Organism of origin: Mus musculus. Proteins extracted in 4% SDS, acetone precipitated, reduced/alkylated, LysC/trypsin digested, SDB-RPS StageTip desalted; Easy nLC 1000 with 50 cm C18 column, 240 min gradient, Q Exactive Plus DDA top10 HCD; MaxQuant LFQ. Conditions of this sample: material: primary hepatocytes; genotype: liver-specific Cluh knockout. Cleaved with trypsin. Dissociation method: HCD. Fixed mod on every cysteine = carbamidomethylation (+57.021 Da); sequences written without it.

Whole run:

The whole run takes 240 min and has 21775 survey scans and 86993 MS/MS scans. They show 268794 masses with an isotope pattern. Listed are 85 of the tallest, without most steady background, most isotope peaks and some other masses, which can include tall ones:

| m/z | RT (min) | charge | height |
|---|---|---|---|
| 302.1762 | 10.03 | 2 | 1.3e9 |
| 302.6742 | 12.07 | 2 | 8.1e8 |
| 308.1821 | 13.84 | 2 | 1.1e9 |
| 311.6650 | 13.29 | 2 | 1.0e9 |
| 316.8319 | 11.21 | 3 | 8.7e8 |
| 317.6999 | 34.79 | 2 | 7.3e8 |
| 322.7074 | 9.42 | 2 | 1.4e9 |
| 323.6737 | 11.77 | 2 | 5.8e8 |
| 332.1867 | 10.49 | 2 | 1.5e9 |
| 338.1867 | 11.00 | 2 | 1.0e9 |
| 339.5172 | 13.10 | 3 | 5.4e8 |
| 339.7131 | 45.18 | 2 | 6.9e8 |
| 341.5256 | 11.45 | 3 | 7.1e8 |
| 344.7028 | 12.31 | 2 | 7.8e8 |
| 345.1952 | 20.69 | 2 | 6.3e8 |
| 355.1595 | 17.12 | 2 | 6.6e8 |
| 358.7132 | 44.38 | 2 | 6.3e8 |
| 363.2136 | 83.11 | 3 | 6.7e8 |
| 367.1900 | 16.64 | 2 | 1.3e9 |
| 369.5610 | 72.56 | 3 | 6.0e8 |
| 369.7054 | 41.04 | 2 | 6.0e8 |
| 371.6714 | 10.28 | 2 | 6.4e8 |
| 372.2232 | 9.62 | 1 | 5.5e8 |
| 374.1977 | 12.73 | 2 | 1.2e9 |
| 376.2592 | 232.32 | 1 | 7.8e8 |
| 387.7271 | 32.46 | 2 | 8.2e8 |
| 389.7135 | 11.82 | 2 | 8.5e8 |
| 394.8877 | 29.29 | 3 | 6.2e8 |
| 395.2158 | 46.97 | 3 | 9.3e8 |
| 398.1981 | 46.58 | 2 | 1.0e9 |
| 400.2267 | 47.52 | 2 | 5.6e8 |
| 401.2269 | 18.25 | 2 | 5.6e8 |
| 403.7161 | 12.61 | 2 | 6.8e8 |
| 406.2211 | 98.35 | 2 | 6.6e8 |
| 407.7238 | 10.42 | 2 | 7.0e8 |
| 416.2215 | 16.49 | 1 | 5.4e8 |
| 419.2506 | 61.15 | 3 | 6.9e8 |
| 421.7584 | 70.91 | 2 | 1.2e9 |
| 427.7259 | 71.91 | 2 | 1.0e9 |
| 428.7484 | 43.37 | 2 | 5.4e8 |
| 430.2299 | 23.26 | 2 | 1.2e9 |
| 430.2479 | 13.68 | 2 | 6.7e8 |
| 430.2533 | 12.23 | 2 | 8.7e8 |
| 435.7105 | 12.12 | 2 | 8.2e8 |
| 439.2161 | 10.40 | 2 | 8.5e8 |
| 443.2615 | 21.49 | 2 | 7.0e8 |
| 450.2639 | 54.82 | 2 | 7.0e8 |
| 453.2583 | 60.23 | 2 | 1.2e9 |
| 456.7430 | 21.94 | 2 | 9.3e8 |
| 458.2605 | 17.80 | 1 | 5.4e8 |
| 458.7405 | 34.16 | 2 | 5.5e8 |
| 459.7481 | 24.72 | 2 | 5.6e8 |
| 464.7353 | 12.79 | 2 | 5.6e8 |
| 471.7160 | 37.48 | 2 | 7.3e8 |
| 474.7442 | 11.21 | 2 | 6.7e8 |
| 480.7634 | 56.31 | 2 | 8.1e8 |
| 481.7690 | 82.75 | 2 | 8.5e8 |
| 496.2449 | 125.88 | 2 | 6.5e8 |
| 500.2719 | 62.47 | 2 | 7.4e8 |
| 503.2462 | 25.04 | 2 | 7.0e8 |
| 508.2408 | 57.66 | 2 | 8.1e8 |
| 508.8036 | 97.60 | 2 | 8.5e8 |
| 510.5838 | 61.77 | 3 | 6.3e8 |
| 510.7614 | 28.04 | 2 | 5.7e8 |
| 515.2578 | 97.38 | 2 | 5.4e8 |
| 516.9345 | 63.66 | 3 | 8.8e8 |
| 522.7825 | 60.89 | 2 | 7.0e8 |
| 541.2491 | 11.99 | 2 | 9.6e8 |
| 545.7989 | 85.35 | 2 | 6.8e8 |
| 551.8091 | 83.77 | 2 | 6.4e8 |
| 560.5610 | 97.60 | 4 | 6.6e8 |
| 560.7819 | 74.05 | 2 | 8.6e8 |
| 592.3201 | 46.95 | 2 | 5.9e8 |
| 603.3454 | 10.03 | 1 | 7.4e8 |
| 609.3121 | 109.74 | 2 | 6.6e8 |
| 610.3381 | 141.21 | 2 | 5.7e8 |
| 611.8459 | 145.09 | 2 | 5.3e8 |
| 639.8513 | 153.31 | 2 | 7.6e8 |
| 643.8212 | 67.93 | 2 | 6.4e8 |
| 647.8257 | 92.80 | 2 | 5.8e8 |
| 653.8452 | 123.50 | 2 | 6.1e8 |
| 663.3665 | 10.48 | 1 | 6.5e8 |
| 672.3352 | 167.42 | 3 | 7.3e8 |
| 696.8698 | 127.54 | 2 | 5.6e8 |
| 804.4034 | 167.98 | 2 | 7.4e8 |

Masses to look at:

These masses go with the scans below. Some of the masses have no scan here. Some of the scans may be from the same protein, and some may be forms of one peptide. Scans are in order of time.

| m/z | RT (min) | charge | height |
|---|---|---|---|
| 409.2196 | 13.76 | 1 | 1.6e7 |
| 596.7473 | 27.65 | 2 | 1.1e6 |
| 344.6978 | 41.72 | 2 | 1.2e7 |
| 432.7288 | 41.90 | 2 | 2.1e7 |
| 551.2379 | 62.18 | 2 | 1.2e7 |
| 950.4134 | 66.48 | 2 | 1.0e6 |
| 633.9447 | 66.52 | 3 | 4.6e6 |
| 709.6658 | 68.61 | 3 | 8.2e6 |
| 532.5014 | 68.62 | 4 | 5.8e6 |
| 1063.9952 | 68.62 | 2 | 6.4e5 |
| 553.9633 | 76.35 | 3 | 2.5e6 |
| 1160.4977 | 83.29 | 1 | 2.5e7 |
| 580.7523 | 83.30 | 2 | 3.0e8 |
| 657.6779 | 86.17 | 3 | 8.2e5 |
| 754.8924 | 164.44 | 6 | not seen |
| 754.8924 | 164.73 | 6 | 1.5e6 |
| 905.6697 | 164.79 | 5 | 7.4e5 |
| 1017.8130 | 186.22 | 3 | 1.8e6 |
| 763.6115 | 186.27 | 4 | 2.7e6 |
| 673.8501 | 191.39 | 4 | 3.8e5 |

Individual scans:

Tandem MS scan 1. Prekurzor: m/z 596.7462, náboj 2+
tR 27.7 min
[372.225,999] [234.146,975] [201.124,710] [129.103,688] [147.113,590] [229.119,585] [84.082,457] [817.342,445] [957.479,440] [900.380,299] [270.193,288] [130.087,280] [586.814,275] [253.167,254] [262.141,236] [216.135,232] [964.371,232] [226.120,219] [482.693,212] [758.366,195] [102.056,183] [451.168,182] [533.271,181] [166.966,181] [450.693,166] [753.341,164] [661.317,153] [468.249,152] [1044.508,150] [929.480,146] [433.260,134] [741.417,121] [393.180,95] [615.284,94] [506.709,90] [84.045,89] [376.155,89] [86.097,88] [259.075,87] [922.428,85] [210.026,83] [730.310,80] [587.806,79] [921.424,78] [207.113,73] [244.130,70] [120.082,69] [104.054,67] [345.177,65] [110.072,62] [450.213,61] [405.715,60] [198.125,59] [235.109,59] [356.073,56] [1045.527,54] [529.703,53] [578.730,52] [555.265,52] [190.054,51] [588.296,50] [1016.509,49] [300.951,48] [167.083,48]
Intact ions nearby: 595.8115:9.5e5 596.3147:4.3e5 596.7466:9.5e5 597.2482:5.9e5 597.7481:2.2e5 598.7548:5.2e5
Peak labels:
147.113 y1 +K
234.146 y2 +S
468.249 y4 +SF
615.284 y5 +M[+15.9949]
730.310 y6 +D
817.342 y7 +S
964.371 y8 +M[+15.9949]
482.693 y8(2+)
229.119 b2 +VE
376.155 b3 +M[+15.9949]
129.103 y1-H2O
130.087 y1-NH3
216.135 y2-H2O
753.341 y7-CH4SO
900.380 y8-CH4SO
450.693 y8-CH4SO(2+)
201.124 a2
84.045 imm(E-H2O)
84.082 imm(K-NH3)
102.056 imm(E)
104.054 imm(M)
120.082 imm(F)
Likeliest peptide: VEM[+15.9949]SDM[+15.9949]SFSK
Posterior probability: 0.99
Source protein: Beta-2-microglobulin (B2m, P01887)
Further peaks fit a co-eluting peptide: LRYPPNSESK, charge 2, m/z 595.81; its peaks: b2 270.193, b3 433.260, y6 661.317, y7 758.366, b8 957.479, b9 1044.508

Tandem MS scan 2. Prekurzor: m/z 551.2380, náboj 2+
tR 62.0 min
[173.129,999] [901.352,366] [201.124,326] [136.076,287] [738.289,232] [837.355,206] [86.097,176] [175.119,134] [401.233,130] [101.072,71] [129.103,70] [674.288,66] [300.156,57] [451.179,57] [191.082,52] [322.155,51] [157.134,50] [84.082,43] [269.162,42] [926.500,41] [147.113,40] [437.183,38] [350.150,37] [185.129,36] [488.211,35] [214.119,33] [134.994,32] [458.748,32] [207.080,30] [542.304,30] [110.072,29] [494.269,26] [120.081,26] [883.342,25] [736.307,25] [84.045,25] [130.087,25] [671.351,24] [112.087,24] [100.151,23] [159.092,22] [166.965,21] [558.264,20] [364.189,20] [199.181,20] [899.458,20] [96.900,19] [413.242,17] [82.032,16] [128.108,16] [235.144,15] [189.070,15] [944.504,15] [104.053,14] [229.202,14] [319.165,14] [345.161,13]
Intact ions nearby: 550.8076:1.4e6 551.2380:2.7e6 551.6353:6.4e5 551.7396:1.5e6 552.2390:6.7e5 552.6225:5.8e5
Peak labels:
437.183 y3 +RDM[+15.9949]
738.289 y5 +WD
901.352 y6 +Y
451.179 y6(2+)
201.124 b2 +TV
364.189 b3 +Y
488.211 y4-CH4SO
674.288 y5-CH4SO
837.355 y6-CH4SO
883.342 y6-H2O
173.129 a2
322.155 YW-CO internal
350.150 YW internal
104.053 imm(M)
112.087 imm(R-NH3)
136.076 imm(Y)
159.092 imm(W)
Likeliest peptide: TVYWDRDM[+15.9949]
Posterior probability: 0.90
Source protein: Beta-2-microglobulin (B2m, P01887)

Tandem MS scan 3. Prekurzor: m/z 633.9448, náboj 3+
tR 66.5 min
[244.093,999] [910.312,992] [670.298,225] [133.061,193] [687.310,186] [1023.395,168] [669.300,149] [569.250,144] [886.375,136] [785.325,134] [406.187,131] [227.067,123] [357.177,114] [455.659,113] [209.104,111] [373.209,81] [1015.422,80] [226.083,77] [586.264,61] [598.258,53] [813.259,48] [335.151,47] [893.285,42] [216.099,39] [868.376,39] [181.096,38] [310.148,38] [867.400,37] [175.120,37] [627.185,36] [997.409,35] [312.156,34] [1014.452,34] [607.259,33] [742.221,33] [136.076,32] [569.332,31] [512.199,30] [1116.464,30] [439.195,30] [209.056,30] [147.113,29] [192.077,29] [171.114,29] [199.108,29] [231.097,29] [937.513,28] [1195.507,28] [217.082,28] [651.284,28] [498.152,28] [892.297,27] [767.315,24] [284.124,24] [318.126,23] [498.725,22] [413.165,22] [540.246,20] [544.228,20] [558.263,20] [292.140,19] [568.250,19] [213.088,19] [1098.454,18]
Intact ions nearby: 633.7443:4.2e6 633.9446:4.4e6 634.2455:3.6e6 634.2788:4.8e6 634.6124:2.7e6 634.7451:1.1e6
Peak labels:
175.120 y1 +R
335.151 y2 +C
406.187 y3 +A
569.250 y4 +Y
670.298 y5 +T
785.325 y6 +D
886.375 y7 +T
1015.422 y8 +E
1116.464 y9 +T
607.259 y10(2+) +P
209.104 b2 +AH
310.148 b3 +T
439.195 b4 +E
586.264 b5 +F
687.310 b6 +T
1014.452 b9 +PTE
318.126 y2-NH3
767.315 y6-H2O
997.409 y8-H2O
1098.454 y9-H2O
1195.507 y10-H2O
598.258 y10-H2O(2+)
292.140 b3-H2O
568.250 b5-H2O
669.300 b6-H2O
867.400 b8-H2O
498.725 b9-H2O(2+)
544.228 PTETD internal
136.076 imm(Y)
Likeliest peptide: AHTEFTPTETDTYACR
Posterior probability: 0.99
Source protein: Beta-2-microglobulin (B2m, P01887)

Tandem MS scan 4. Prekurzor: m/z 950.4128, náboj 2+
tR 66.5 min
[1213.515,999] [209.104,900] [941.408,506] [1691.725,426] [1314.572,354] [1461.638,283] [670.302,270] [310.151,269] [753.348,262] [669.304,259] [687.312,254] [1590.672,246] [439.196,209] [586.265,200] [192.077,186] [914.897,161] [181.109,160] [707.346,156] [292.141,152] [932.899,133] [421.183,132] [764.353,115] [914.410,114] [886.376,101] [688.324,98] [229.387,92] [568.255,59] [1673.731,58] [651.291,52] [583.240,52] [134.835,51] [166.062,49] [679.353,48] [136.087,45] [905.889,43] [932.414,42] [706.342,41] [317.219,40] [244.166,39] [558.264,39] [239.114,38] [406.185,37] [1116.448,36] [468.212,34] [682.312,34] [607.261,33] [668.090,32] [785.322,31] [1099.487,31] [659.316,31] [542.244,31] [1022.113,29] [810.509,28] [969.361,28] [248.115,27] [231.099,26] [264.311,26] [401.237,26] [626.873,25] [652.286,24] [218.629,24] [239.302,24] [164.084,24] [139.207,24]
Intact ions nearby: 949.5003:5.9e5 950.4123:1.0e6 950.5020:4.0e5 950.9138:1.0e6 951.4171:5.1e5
Same neutral mass as scan 3, in a different charge state and at about the same time. Recurring here: that scan's b5, b6, y3, y5, y6, y7, y9 and y10(2+).
Peak labels:
406.185 y3 +ACR
670.302 y5 +TY
785.322 y6 +D
886.376 y7 +T
1116.448 y9 +TE
1213.515 y10 +P
607.261 y10(2+)
1314.572 y11 +T
1461.638 y12 +F
1590.672 y13 +E
1691.725 y14 +T
914.897 y15(2+) +H
209.104 b2 +AH
310.151 b3 +T
439.196 b4 +E
586.265 b5 +F
687.312 b6 +T
558.264 b10(2+)
652.286 y5-H2O
1673.731 y14-H2O
905.889 y15-H2O(2+)
292.141 b3-H2O
421.183 b4-H2O
568.255 b5-H2O
669.304 b6-H2O
181.109 a2
659.316 a6
941.408 p-H2O(2+)
231.099 TE internal
239.114 HT internal
Likeliest peptide: AHTEFTPTETDTYACR
Posterior probability: 0.99
Source protein: Beta-2-microglobulin (B2m, P01887)

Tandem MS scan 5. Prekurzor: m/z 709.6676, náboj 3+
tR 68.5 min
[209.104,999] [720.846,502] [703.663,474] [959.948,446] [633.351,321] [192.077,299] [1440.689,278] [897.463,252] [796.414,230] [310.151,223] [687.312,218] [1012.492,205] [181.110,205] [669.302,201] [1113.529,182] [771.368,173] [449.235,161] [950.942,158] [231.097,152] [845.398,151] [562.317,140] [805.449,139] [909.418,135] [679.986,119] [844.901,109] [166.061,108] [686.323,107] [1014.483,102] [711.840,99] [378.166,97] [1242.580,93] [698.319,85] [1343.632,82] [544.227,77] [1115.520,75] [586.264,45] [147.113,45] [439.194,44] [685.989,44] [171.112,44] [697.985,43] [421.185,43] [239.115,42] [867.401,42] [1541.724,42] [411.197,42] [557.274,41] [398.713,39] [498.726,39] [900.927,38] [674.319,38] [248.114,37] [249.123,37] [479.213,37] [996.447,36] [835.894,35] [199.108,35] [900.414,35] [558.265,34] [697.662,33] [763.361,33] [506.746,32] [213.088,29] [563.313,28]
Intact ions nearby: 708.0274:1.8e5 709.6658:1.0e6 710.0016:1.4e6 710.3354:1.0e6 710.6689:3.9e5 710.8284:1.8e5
Against scan 3, this peptide measures about 227.17 Da heavier. Recurring here: that scan's b2, b3, b4, b5 and b6. Shifted by that mass: that scan's y2 to 562.317 (y4 here), y3 to 633.351 (y5 here), y4 to 796.414 (y6 here), y5 to 897.463 (y7 here), y6 to 1012.492 (y8 here).
Peak labels:
147.113 y1 +K
562.317 y4 +CRV
633.351 y5 +A
796.414 y6 +Y
398.713 y6(2+)
897.463 y7 +T
449.235 y7(2+)
1012.492 y8 +D
506.746 y8(2+)
1113.529 y9 +T
557.274 y9(2+)
1242.580 y10 +E
1343.632 y11 +T
1440.689 y12 +P
720.846 y12(2+)
1541.724 y13 +T
771.368 y13(2+)
844.901 y14(2+) +F
909.418 y15(2+) +E
959.948 y16(2+) +T
685.989 y17(3+) +H
209.104 b2 +AH
310.151 b3 +T
439.194 b4 +E
586.264 b5 +F
687.312 b6 +T
711.840 y12-H2O(2+)
835.894 y14-H2O(2+)
900.414 y15-H2O(2+)
950.942 y16-H2O(2+)
421.185 b4-H2O
669.302 b6-H2O
867.401 b8-H2O
996.447 b9-H2O
498.726 b9-H2O(2+)
181.110 a2
411.197 a4
558.265 a5
703.663 p-H2O(3+)
171.112 TP-CO internal
199.108 TP internal
213.088 TE-H2O internal
231.097 TE internal
239.115 HT internal
249.123 FT internal
378.166 TEF internal
479.213 TEFT internal
544.227 PTETD internal
686.323 y17(3+) 13C
845.398 y14(2+) 13C
Likeliest peptide: AHTEFTPTETDTYACRVK
Posterior probability: 0.99
Source protein: Beta-2-microglobulin (B2m, P01887)

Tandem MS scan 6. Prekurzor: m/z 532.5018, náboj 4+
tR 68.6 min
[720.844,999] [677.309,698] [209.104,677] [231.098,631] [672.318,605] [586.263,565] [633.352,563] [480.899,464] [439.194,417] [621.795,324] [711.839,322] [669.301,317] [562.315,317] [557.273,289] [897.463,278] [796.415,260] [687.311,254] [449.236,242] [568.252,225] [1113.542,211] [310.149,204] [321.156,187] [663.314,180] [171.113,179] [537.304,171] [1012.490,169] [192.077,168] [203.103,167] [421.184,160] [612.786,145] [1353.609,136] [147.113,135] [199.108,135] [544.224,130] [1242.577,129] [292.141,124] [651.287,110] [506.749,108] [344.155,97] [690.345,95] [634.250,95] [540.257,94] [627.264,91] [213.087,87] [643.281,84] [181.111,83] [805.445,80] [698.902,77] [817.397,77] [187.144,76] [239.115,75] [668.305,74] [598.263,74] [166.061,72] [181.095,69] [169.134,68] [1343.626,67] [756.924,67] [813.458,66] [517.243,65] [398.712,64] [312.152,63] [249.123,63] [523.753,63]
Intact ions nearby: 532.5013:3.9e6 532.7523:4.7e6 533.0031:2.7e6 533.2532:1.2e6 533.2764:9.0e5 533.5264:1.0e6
Same neutral mass as scan 5, at another charge and at about the same time. Recurring here: that scan's y7(2+), y8, y8(2+), y9, y9(2+), y10, y11 and y12(2+).
Peak labels:
147.113 y1 +K
562.315 y4 +CRV
633.352 y5 +A
796.415 y6 +Y
398.712 y6(2+)
897.463 y7 +T
449.236 y7(2+)
1012.490 y8 +D
506.749 y8(2+)
1113.542 y9 +T
557.273 y9(2+)
1242.577 y10 +E
621.795 y10(2+)
1343.626 y11 +T
672.318 y11(2+)
720.844 y12(2+) +P
480.899 y12(3+)
209.104 b2 +AH
310.149 b3 +T
439.194 b4 +E
586.263 b5 +F
687.311 b6 +T
344.155 b6(2+)
612.786 y10-H2O(2+)
663.314 y11-H2O(2+)
711.839 y12-H2O(2+)
292.141 b3-H2O
421.184 b4-H2O
568.252 b5-H2O
669.301 b6-H2O
181.111 a2
171.113 TP-CO internal
199.108 TP internal
203.103 TE-CO internal
213.087 TE-H2O internal
231.098 TE internal
239.115 HT internal
249.123 FT internal
544.224 PTETD internal
Likeliest peptide: AHTEFTPTETDTYACRVK
Posterior probability: 0.99
Source protein: Beta-2-microglobulin (B2m, P01887)

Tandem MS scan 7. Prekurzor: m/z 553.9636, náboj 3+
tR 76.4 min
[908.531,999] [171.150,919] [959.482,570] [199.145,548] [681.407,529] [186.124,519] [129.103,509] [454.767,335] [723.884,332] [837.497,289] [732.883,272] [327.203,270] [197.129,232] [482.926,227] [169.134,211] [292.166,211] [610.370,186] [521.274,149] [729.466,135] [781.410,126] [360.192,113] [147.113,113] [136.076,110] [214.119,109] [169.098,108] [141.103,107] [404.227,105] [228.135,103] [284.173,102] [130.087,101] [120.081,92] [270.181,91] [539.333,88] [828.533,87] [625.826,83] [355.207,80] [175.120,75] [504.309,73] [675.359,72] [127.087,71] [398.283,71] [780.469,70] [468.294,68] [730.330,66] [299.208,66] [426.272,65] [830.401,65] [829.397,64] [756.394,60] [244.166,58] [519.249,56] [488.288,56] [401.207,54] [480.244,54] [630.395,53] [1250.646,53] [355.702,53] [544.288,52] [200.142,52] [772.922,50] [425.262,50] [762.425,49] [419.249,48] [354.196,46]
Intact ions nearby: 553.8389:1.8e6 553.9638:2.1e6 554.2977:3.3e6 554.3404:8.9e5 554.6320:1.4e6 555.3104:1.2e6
Peak labels: no ion series assigned
Likeliest peptide: unknown
Seems to contain ions of: VVAGVAAALAHK, charge 2, m/z 553.84; its peaks: y1 147.113, b2 199.145, b3 270.181, y2 284.173, b4 327.203, y3 355.207, b5 426.272, y4 468.294, y5 539.333, y6 610.370, y7 681.407, y8 780.469, y9 837.497, y10 908.531

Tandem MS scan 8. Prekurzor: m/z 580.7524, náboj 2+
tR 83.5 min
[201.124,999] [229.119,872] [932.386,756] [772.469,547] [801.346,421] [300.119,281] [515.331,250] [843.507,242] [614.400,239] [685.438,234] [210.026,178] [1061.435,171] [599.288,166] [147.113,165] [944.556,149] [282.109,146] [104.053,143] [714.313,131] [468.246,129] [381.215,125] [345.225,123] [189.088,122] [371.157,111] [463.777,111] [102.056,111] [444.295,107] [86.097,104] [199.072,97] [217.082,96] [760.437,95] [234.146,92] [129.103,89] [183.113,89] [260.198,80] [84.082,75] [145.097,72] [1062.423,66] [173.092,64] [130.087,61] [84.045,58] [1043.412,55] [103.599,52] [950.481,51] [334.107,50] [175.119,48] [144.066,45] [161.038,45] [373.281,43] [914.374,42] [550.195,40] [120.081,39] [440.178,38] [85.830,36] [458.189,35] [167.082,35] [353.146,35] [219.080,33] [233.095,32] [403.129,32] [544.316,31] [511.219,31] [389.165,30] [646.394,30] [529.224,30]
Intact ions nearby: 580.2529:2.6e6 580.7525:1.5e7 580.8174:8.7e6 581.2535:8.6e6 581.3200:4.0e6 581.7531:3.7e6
Against scan 1, this peptide measures about 31.99 Da lighter. The peaks in common include that scan's b2, y1, y2 and y4. Shifted by that mass: that scan's y8 to 932.386.
Peak labels:
147.113 y1 +K
234.146 y2 +S
381.215 y3 +F
468.246 y4 +S
599.288 y5 +M
714.313 y6 +D
801.346 y7 +S
932.386 y8 +M
1061.435 y9 +E
229.119 b2 +VE
129.103 y1-H2O
130.087 y1-NH3
914.374 y8-H2O
458.189 y8-NH3(2+)
1043.412 y9-H2O
201.124 a2
219.080 MS internal
334.107 MSD internal
84.045 imm(E-H2O)
84.082 imm(K-NH3)
102.056 imm(E)
104.053 imm(M)
120.081 imm(F)
Likeliest peptide: VEMSDMSFSK
Posterior probability: 0.99
Source protein: Beta-2-microglobulin (B2m, P01887)
Further peaks fit a co-eluting peptide: DTTASAVAVGLR, charge 2, m/z 580.82; its peaks: y1 175.119, b2 217.082, y3 345.225, b4 389.165, y4 444.295, y5 515.331, y6 614.400, y7 685.438, y8 772.469, y9 843.507, y10 944.556

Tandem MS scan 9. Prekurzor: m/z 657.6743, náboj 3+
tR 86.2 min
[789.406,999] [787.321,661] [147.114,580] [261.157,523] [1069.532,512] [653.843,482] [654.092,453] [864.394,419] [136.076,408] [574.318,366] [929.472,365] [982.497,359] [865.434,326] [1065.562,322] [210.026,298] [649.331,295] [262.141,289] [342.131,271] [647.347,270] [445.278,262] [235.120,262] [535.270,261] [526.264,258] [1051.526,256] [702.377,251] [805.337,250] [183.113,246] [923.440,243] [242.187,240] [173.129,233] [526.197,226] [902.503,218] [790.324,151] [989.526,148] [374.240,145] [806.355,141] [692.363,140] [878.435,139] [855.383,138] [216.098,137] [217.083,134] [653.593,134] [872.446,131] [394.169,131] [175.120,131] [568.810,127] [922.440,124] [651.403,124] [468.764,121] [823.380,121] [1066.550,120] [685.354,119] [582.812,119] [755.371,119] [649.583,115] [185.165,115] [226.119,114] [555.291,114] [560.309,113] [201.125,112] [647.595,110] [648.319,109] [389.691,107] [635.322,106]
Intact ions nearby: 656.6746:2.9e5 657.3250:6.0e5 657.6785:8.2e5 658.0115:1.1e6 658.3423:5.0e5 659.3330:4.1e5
Peak labels:
147.114 y1 +K
261.157 y2 +N
374.240 y3 +L
445.278 y4 +A
574.318 y5 +E
702.377 y6 +Q
789.406 y7 +S
902.503 y8 +L
989.526 y9 +S
872.446 y16(2+)
929.472 y17(2+) +N
651.403 b6
982.497 b9 +SED
1069.532 b10 +S
535.270 b10(2+)
635.322 b12(2+) +LS
685.354 y6-NH3
1051.526 b10-H2O
526.264 b10-H2O(2+)
582.812 b11-H2O(2+)
755.371 b14-NH3(2+)
173.129 IS-CO internal
183.113 IS-H2O internal
201.125 IS internal
216.098 SQ internal
217.083 SE internal
Likeliest peptide: LNGRPISEDSLSQEALNK
Posterior probability: 0.99
Source protein: Solute carrier family 22 member 7 (Slc22a7, Q91WU2)

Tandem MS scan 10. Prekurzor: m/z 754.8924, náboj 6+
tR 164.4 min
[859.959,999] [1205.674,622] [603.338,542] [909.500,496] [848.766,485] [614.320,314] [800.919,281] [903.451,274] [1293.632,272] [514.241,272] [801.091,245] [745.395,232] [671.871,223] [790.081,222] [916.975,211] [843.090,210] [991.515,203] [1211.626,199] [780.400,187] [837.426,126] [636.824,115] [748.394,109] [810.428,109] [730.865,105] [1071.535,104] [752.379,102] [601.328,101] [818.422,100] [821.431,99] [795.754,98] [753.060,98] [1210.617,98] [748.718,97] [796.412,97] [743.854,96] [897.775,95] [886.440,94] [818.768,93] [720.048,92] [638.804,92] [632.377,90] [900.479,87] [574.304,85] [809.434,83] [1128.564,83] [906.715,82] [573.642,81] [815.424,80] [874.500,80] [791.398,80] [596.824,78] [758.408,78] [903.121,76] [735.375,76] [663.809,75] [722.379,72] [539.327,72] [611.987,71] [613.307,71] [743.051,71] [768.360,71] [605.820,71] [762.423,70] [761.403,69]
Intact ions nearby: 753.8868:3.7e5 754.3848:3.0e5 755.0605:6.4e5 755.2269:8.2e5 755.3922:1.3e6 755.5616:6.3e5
Peak labels:
632.377 y5
874.500 y7 +IE
1205.674 y10 +PPH
603.338 y10(2+)
671.871 y11(2+) +H
809.434 y13(2+) +QF
859.959 y14(2+) +T
573.642 y14(3+)
909.500 y15(2+) +V
752.379 y18(3+) +NCY
605.820 b10(2+)
916.975 b16(2+)
848.766 b22(3+)
903.121 b23(3+) +Y
800.919 y13-NH3(2+)
900.479 y15-H2O(2+)
514.241 TQFH internal
574.304 PPHIE internal
Likeliest peptide: TPQIQVYSRHPPENGKPNILNCYVTQFHPPHIEIQMLK
Posterior probability: 0.90
Source protein: Beta-2-microglobulin (B2m, P01887)

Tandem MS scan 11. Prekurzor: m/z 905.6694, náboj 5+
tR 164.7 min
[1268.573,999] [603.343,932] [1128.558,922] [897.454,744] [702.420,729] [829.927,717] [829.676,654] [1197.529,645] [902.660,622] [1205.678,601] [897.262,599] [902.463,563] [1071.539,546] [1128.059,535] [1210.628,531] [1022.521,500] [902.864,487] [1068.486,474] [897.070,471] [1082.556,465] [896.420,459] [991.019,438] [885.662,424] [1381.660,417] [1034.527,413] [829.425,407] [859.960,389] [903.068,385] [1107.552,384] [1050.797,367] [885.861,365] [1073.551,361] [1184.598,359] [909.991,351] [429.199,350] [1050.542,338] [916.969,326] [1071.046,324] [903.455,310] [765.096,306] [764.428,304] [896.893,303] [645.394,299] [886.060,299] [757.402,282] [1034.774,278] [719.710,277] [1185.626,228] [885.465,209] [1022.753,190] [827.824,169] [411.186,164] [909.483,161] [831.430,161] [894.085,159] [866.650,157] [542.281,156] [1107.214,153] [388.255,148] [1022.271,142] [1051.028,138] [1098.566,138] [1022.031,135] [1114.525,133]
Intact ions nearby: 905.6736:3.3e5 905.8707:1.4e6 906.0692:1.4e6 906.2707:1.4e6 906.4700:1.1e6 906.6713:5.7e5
Same neutral mass as scan 10, at another charge and at about the same time. Recurring here: that scan's b16(2+), y10, y10(2+), y14(2+) and y15(2+).
Peak labels:
1205.678 y10
603.343 y10(2+)
859.960 y14(2+)
909.483 y15(2+) +V
991.019 y16(2+) +Y
1071.046 y17(2+) +C
1128.059 y18(2+) +N
1184.598 y19(2+) +L
1210.628 b10
916.969 b16(2+)
1022.521 b18(2+) +PN
719.710 b19(3+) +I
757.402 b20(3+) +L
1107.214 b28(3+)
1071.539 y17(2+) 13C
1107.552 b28(3+) 13C
1128.558 y18(2+) 13C
Likeliest peptide: TPQIQVYSRHPPENGKPNILNCYVTQFHPPHIEIQMLK
Posterior probability: 0.90
Source protein: Beta-2-microglobulin (B2m, P01887)

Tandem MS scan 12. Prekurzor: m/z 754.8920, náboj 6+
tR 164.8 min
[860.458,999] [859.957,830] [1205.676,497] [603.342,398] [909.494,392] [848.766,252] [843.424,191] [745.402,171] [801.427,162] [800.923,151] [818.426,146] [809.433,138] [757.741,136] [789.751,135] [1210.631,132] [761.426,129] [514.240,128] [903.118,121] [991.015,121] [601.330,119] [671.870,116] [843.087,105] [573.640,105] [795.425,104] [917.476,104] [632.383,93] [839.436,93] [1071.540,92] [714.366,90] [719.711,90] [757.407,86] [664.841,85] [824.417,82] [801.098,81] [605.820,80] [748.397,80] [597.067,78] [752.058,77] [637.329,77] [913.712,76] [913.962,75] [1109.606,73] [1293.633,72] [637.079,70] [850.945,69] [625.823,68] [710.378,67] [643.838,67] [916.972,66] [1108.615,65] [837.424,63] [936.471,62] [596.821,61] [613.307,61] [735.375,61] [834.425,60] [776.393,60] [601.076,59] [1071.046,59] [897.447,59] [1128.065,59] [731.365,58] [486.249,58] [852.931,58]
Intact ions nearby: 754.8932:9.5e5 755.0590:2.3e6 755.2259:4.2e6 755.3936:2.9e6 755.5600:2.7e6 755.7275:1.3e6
The same neutral mass as scan 11, in a different charge state and at about the same time. Shared peaks include that scan's b20(3+), y10, y10(2+), y14(2+), y15(2+), y16(2+), y17(2+) and y18(2+).
Peak labels:
632.383 y5
761.426 y6 +E
1108.615 y9 +PHI
1205.676 y10 +P
603.342 y10(2+)
671.870 y11(2+) +H
745.402 y12(2+) +F
809.433 y13(2+) +Q
859.957 y14(2+) +T
573.640 y14(3+)
909.494 y15(2+) +V
991.015 y16(2+) +Y
1071.046 y17(2+) +C
714.366 y17(3+)
1128.065 y18(2+) +N
917.476 b8
1210.631 b10 +RH
605.820 b10(2+)
824.417 b14(2+)
852.931 b15(2+) +G
916.972 b16(2+) +K
719.711 b19(3+) +PNI
757.407 b20(3+) +L
795.425 b21(3+) +N
848.766 b22(3+) +C
903.118 b23(3+) +Y
800.923 y13-NH3(2+)
850.945 y14-H2O(2+)
596.821 b10-H2O(2+)
752.058 p-NH3(6+)
514.240 TQFH internal
757.741 b20(3+) 13C
801.427 y13-NH3(2+) 13C
860.458 y14(2+) 13C
1071.540 y17(2+) 13C
Likeliest peptide: TPQIQVYSRHPPENGKPNILNCYVTQFHPPHIEIQMLK
Posterior probability: 0.90
Source protein: Beta-2-microglobulin (B2m, P01887)

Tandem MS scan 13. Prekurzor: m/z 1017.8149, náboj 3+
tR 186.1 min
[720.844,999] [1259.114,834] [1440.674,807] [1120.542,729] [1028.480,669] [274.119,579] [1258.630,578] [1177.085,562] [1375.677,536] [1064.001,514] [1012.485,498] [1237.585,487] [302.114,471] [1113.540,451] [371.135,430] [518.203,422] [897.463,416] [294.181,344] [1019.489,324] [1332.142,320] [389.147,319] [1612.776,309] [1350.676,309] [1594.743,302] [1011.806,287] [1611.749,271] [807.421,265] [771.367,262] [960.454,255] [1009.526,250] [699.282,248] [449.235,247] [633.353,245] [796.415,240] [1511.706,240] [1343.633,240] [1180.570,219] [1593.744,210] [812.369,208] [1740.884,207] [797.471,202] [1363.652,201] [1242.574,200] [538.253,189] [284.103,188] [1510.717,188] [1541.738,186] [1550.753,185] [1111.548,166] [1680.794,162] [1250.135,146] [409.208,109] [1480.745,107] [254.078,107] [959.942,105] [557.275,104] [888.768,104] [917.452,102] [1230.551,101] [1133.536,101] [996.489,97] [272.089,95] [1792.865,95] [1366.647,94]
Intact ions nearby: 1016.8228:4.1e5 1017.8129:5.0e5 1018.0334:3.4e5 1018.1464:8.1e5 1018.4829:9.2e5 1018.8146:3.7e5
Relative to scan 5, the neutral mass is about 924.44 Da heavier. Shared peaks include that scan's y9(2+), y10, y11, y12, y12(2+), y13, y13(2+) and y16(2+). Shifted by that mass: scan 5's b2 to 1133.536 (b9 here), b4 to 1363.652 (b11 here), b5 to 1510.717 (b12 here), b6 to 1611.749 (b13 here).
Peak labels:
633.353 y5
796.415 y6 +Y
897.463 y7 +T
449.235 y7(2+)
1012.485 y8 +D
1113.540 y9 +T
557.275 y9(2+)
1242.574 y10 +E
1343.633 y11 +T
1440.674 y12 +P
720.844 y12(2+)
1541.738 y13 +T
771.367 y13(2+)
959.942 y16(2+) +TEF
1028.480 y17(2+) +H
1064.001 y18(2+) +A
1120.542 y19(2+) +L
1177.085 y20(2+) +I
1258.630 y21(2+) +Y
1332.142 y22(2+) +F
1375.677 y23(2+) +S
917.452 y23(3+)
302.114 b2 +DW
389.147 b3 +S
699.282 b5 +FY
812.369 b6 +I
996.489 b8 +LA
1133.536 b9 +H
1363.652 b11 +TE
1510.717 b12 +F
1611.749 b13 +T
1019.489 y17-H2O(2+)
1111.548 y19-H2O(2+)
1366.647 y23-H2O(2+)
284.103 b2-H2O
371.135 b3-H2O
518.203 b4-H2O
1593.744 b13-H2O
274.119 a2
1011.806 p-H2O(3+)
1594.743 b13-H2O 13C
Likeliest peptide: DWSFYILAHTEFTPTETDTYACRVK
Posterior probability: 0.99
Source protein: Beta-2-microglobulin (B2m, P01887)
Further peaks fit a co-eluting peptide: LKLEAELGNMQGLVEDFK, charge 2, m/z 1017.54; its peaks: y2 294.181, y3 409.208, y4 538.253, y10 1180.570, y11 1237.585, y12 1350.676, y14 1550.753, b16 1740.884

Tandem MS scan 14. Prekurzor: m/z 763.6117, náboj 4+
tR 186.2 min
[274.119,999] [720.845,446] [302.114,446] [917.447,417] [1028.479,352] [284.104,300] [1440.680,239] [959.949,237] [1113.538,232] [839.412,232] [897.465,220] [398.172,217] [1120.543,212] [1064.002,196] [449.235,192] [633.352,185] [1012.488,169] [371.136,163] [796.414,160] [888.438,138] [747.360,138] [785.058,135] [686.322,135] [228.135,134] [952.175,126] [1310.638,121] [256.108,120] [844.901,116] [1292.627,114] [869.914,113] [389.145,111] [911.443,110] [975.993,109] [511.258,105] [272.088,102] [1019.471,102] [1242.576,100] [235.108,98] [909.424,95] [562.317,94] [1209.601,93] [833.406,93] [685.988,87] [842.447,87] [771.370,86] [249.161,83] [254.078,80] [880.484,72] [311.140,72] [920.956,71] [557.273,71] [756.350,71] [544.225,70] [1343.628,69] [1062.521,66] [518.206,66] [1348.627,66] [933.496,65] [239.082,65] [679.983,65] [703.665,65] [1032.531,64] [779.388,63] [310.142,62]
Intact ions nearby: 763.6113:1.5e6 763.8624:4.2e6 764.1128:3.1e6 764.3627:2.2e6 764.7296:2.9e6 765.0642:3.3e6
The same neutral mass as scan 13, in a different charge state and at about the same time. Recurring here: that scan's y12, y12(2+), y13(2+), y16(2+), y17(2+), y18(2+), y19(2+) and y23(3+).
Peak labels:
562.317 y4
633.352 y5 +A
796.414 y6 +Y
897.465 y7 +T
449.235 y7(2+)
1012.488 y8 +D
1113.538 y9 +T
557.273 y9(2+)
1242.576 y10 +E
1343.628 y11 +T
1440.680 y12 +P
720.845 y12(2+)
771.370 y13(2+) +T
844.901 y14(2+) +F
909.424 y15(2+) +E
959.949 y16(2+) +T
1028.479 y17(2+) +H
685.988 y17(3+)
1064.002 y18(2+) +A
1120.543 y19(2+) +L
747.360 y19(3+)
785.058 y20(3+) +I
839.412 y21(3+) +Y
888.438 y22(3+) +F
917.447 y23(3+) +S
302.114 b2 +DW
389.145 b3 +S
779.388 y6-NH3
1019.471 y17-H2O(2+)
284.104 b2-H2O
371.136 b3-H2O
518.206 b4-H2O
274.119 a2
235.108 SF internal
311.140 FY internal
398.172 SFY internal
511.258 SFYI internal
544.225 PTETD internal
686.322 y17(3+) 13C
Likeliest peptide: DWSFYILAHTEFTPTETDTYACRVK
Posterior probability: 0.99
Source protein: Beta-2-microglobulin (B2m, P01887)

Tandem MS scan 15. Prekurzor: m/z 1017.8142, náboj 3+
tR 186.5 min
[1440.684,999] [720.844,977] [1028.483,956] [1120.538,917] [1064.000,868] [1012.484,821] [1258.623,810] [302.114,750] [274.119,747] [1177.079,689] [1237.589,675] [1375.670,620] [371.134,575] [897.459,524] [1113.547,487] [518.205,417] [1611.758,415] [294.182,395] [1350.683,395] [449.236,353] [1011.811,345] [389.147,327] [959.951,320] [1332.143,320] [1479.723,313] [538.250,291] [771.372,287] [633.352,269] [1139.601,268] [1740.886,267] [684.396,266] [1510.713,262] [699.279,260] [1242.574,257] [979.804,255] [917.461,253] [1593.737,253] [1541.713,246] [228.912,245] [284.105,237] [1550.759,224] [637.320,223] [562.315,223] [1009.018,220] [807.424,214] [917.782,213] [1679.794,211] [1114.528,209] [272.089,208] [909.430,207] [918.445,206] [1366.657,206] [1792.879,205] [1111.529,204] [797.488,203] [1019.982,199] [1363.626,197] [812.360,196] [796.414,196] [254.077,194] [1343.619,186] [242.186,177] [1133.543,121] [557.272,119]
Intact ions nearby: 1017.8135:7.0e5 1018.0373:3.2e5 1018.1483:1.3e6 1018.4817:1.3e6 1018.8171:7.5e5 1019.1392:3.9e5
Same precursor as scan 13 and at about the same time. The peaks in common include scan 13's y16(2+), y17(2+), y18(2+), y19(2+), y20(2+), y21(2+), y22(2+) and y23(2+).
Peak labels:
562.315 y4
633.352 y5 +A
796.414 y6 +Y
897.459 y7 +T
449.236 y7(2+)
1012.484 y8 +D
1113.547 y9 +T
557.272 y9(2+)
1242.574 y10 +E
1343.619 y11 +T
1440.684 y12 +P
720.844 y12(2+)
1541.713 y13 +T
771.372 y13(2+)
909.430 y15(2+) +EF
959.951 y16(2+) +T
1028.483 y17(2+) +H
1064.000 y18(2+) +A
1120.538 y19(2+) +L
1177.079 y20(2+) +I
1258.623 y21(2+) +Y
1332.143 y22(2+) +F
1375.670 y23(2+) +S
302.114 b2 +DW
389.147 b3 +S
699.279 b5 +FY
812.360 b6 +I
1133.543 b9 +LAH
1363.626 b11 +TE
1510.713 b12 +F
1611.758 b13 +T
1019.982 y17-NH3(2+)
1111.529 y19-H2O(2+)
1366.657 y23-H2O(2+)
284.105 b2-H2O
371.134 b3-H2O
518.205 b4-H2O
1593.737 b13-H2O
274.119 a2
1011.811 p-H2O(3+)
Likeliest peptide: DWSFYILAHTEFTPTETDTYACRVK
Posterior probability: 0.99
Source protein: Beta-2-microglobulin (B2m, P01887)
Further peaks fit a co-eluting peptide: LKLEAELGNMQGLVEDFK, charge 2, m/z 1017.54; its peaks: b2 242.186, y2 294.182, y4 538.250, y5 637.320, b6 684.396, y7 807.424, y11 1237.589, y12 1350.683, y13 1479.723, y14 1550.759, y15 1679.794, b16 1740.886, y16 1792.879

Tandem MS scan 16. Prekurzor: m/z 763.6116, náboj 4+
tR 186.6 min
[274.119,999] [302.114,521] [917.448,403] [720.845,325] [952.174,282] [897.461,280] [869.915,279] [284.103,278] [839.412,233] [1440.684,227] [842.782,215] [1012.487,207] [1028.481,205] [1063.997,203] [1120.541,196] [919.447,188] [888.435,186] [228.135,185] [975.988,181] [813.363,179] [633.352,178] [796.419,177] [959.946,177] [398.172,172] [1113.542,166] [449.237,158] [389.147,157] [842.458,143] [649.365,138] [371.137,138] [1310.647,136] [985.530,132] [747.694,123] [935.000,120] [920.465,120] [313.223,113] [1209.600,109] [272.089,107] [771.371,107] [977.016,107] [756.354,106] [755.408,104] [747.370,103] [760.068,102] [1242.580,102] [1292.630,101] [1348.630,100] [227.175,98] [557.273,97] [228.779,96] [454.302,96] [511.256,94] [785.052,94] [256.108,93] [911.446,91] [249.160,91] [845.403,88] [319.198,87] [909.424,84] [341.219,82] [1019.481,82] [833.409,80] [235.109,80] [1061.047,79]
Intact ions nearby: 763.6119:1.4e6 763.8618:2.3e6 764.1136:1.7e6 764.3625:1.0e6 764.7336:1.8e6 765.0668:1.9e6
The same precursor as scan 14 and at about the same time. The peaks in common include that scan's y17(2+), y18(2+), y19(2+), y19(3+), y20(3+), y21(3+), y22(3+) and y23(3+).
Peak labels:
633.352 y5
796.419 y6 +Y
897.461 y7 +T
449.237 y7(2+)
1012.487 y8 +D
1113.542 y9 +T
557.273 y9(2+)
1242.580 y10 +E
1440.684 y12 +PT
720.845 y12(2+)
771.371 y13(2+) +T
909.424 y15(2+) +EF
959.946 y16(2+) +T
1028.481 y17(2+) +H
1063.997 y18(2+) +A
1120.541 y19(2+) +L
747.370 y19(3+)
785.052 y20(3+) +I
839.412 y21(3+) +Y
888.435 y22(3+) +F
917.448 y23(3+) +S
302.114 b2 +DW
389.147 b3 +S
1019.481 y17-H2O(2+)
284.103 b2-H2O
371.137 b3-H2O
274.119 a2
227.175 IL internal
235.109 SF internal
398.172 SFY internal
511.256 SFYI internal
Likeliest peptide: DWSFYILAHTEFTPTETDTYACRVK
Posterior probability: 0.99
Source protein: Beta-2-microglobulin (B2m, P01887)

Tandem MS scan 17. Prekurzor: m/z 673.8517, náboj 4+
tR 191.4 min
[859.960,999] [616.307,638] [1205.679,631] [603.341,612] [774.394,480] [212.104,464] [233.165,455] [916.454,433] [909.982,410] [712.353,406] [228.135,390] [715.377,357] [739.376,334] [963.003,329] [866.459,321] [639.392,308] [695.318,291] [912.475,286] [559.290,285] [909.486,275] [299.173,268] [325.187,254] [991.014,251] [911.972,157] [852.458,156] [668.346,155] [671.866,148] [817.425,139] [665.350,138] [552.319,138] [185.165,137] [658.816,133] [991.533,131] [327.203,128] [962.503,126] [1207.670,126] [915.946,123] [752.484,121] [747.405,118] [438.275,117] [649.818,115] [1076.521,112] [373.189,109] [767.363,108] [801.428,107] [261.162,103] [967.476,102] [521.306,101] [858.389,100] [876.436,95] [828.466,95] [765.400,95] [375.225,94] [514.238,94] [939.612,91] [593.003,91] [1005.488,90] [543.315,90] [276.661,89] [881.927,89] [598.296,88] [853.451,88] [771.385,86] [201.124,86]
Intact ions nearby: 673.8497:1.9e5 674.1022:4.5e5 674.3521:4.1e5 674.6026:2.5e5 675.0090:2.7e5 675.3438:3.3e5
Relative to scan 12, the neutral mass is about 1831.93 Da lighter. Shared peaks include scan 12's y10, y10(2+), y11(2+), y14(2+), y15(2+) and y16(2+).
Peak labels:
1205.679 y10
603.341 y10(2+)
671.866 y11(2+) +H
859.960 y14(2+) +TQF
909.486 y15(2+) +V
991.014 y16(2+) +Y
212.104 b2 +PN
325.187 b3 +I
438.275 b4 +L
552.319 b5 +N
712.353 b6 +C
695.318 b6-NH3
858.389 b7-NH3
373.189 IQM internal
909.982 y15(2+) 13C
Likeliest peptide: PNILNCYVTQFHPPHIEIQMLK
Posterior probability: 0.90
Source protein: Beta-2-microglobulin (B2m, P01887)

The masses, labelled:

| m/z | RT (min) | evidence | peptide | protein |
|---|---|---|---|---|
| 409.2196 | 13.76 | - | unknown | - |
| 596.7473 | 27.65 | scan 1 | VEM[+15.9949]SDM[+15.9949]SFSK | B2m |
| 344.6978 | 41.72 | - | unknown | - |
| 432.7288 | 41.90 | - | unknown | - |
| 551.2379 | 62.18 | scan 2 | TVYWDRDM[+15.9949] | B2m |
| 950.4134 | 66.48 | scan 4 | AHTEFTPTETDTYACR | B2m |
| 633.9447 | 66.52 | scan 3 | AHTEFTPTETDTYACR | B2m |
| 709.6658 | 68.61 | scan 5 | AHTEFTPTETDTYACRVK | B2m |
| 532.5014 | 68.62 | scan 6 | AHTEFTPTETDTYACRVK | B2m |
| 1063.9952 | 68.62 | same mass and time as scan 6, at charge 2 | AHTEFTPTETDTYACRVK | B2m |
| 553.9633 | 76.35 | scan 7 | unknown | - |
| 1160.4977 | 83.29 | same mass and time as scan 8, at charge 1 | VEMSDMSFSK | B2m |
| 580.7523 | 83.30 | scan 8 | VEMSDMSFSK | B2m |
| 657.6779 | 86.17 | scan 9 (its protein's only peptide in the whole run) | LNGRPISEDSLSQEALNK | Slc22a7 (rests on one peptide) |
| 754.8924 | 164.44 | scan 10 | TPQIQVYSRHPPENGKPNILNCYVTQFHPPHIEIQMLK | B2m |
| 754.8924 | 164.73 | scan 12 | TPQIQVYSRHPPENGKPNILNCYVTQFHPPHIEIQMLK | B2m |
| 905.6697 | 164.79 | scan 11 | TPQIQVYSRHPPENGKPNILNCYVTQFHPPHIEIQMLK | B2m |
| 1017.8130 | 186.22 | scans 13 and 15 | DWSFYILAHTEFTPTETDTYACRVK | B2m |
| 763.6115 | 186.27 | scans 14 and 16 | DWSFYILAHTEFTPTETDTYACRVK | B2m |
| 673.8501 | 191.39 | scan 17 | PNILNCYVTQFHPPHIEIQMLK | B2m |

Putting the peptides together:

- Scans 1, 2, 3, 4, 5, 6, 8, 10, 11, 12, 13, 14, 15, 16 and 17: 7 peptides of Beta-2-microglobulin (B2m, P01887). These scans cover residues 24-61, 69-103 and 112-119 of its 119 residues.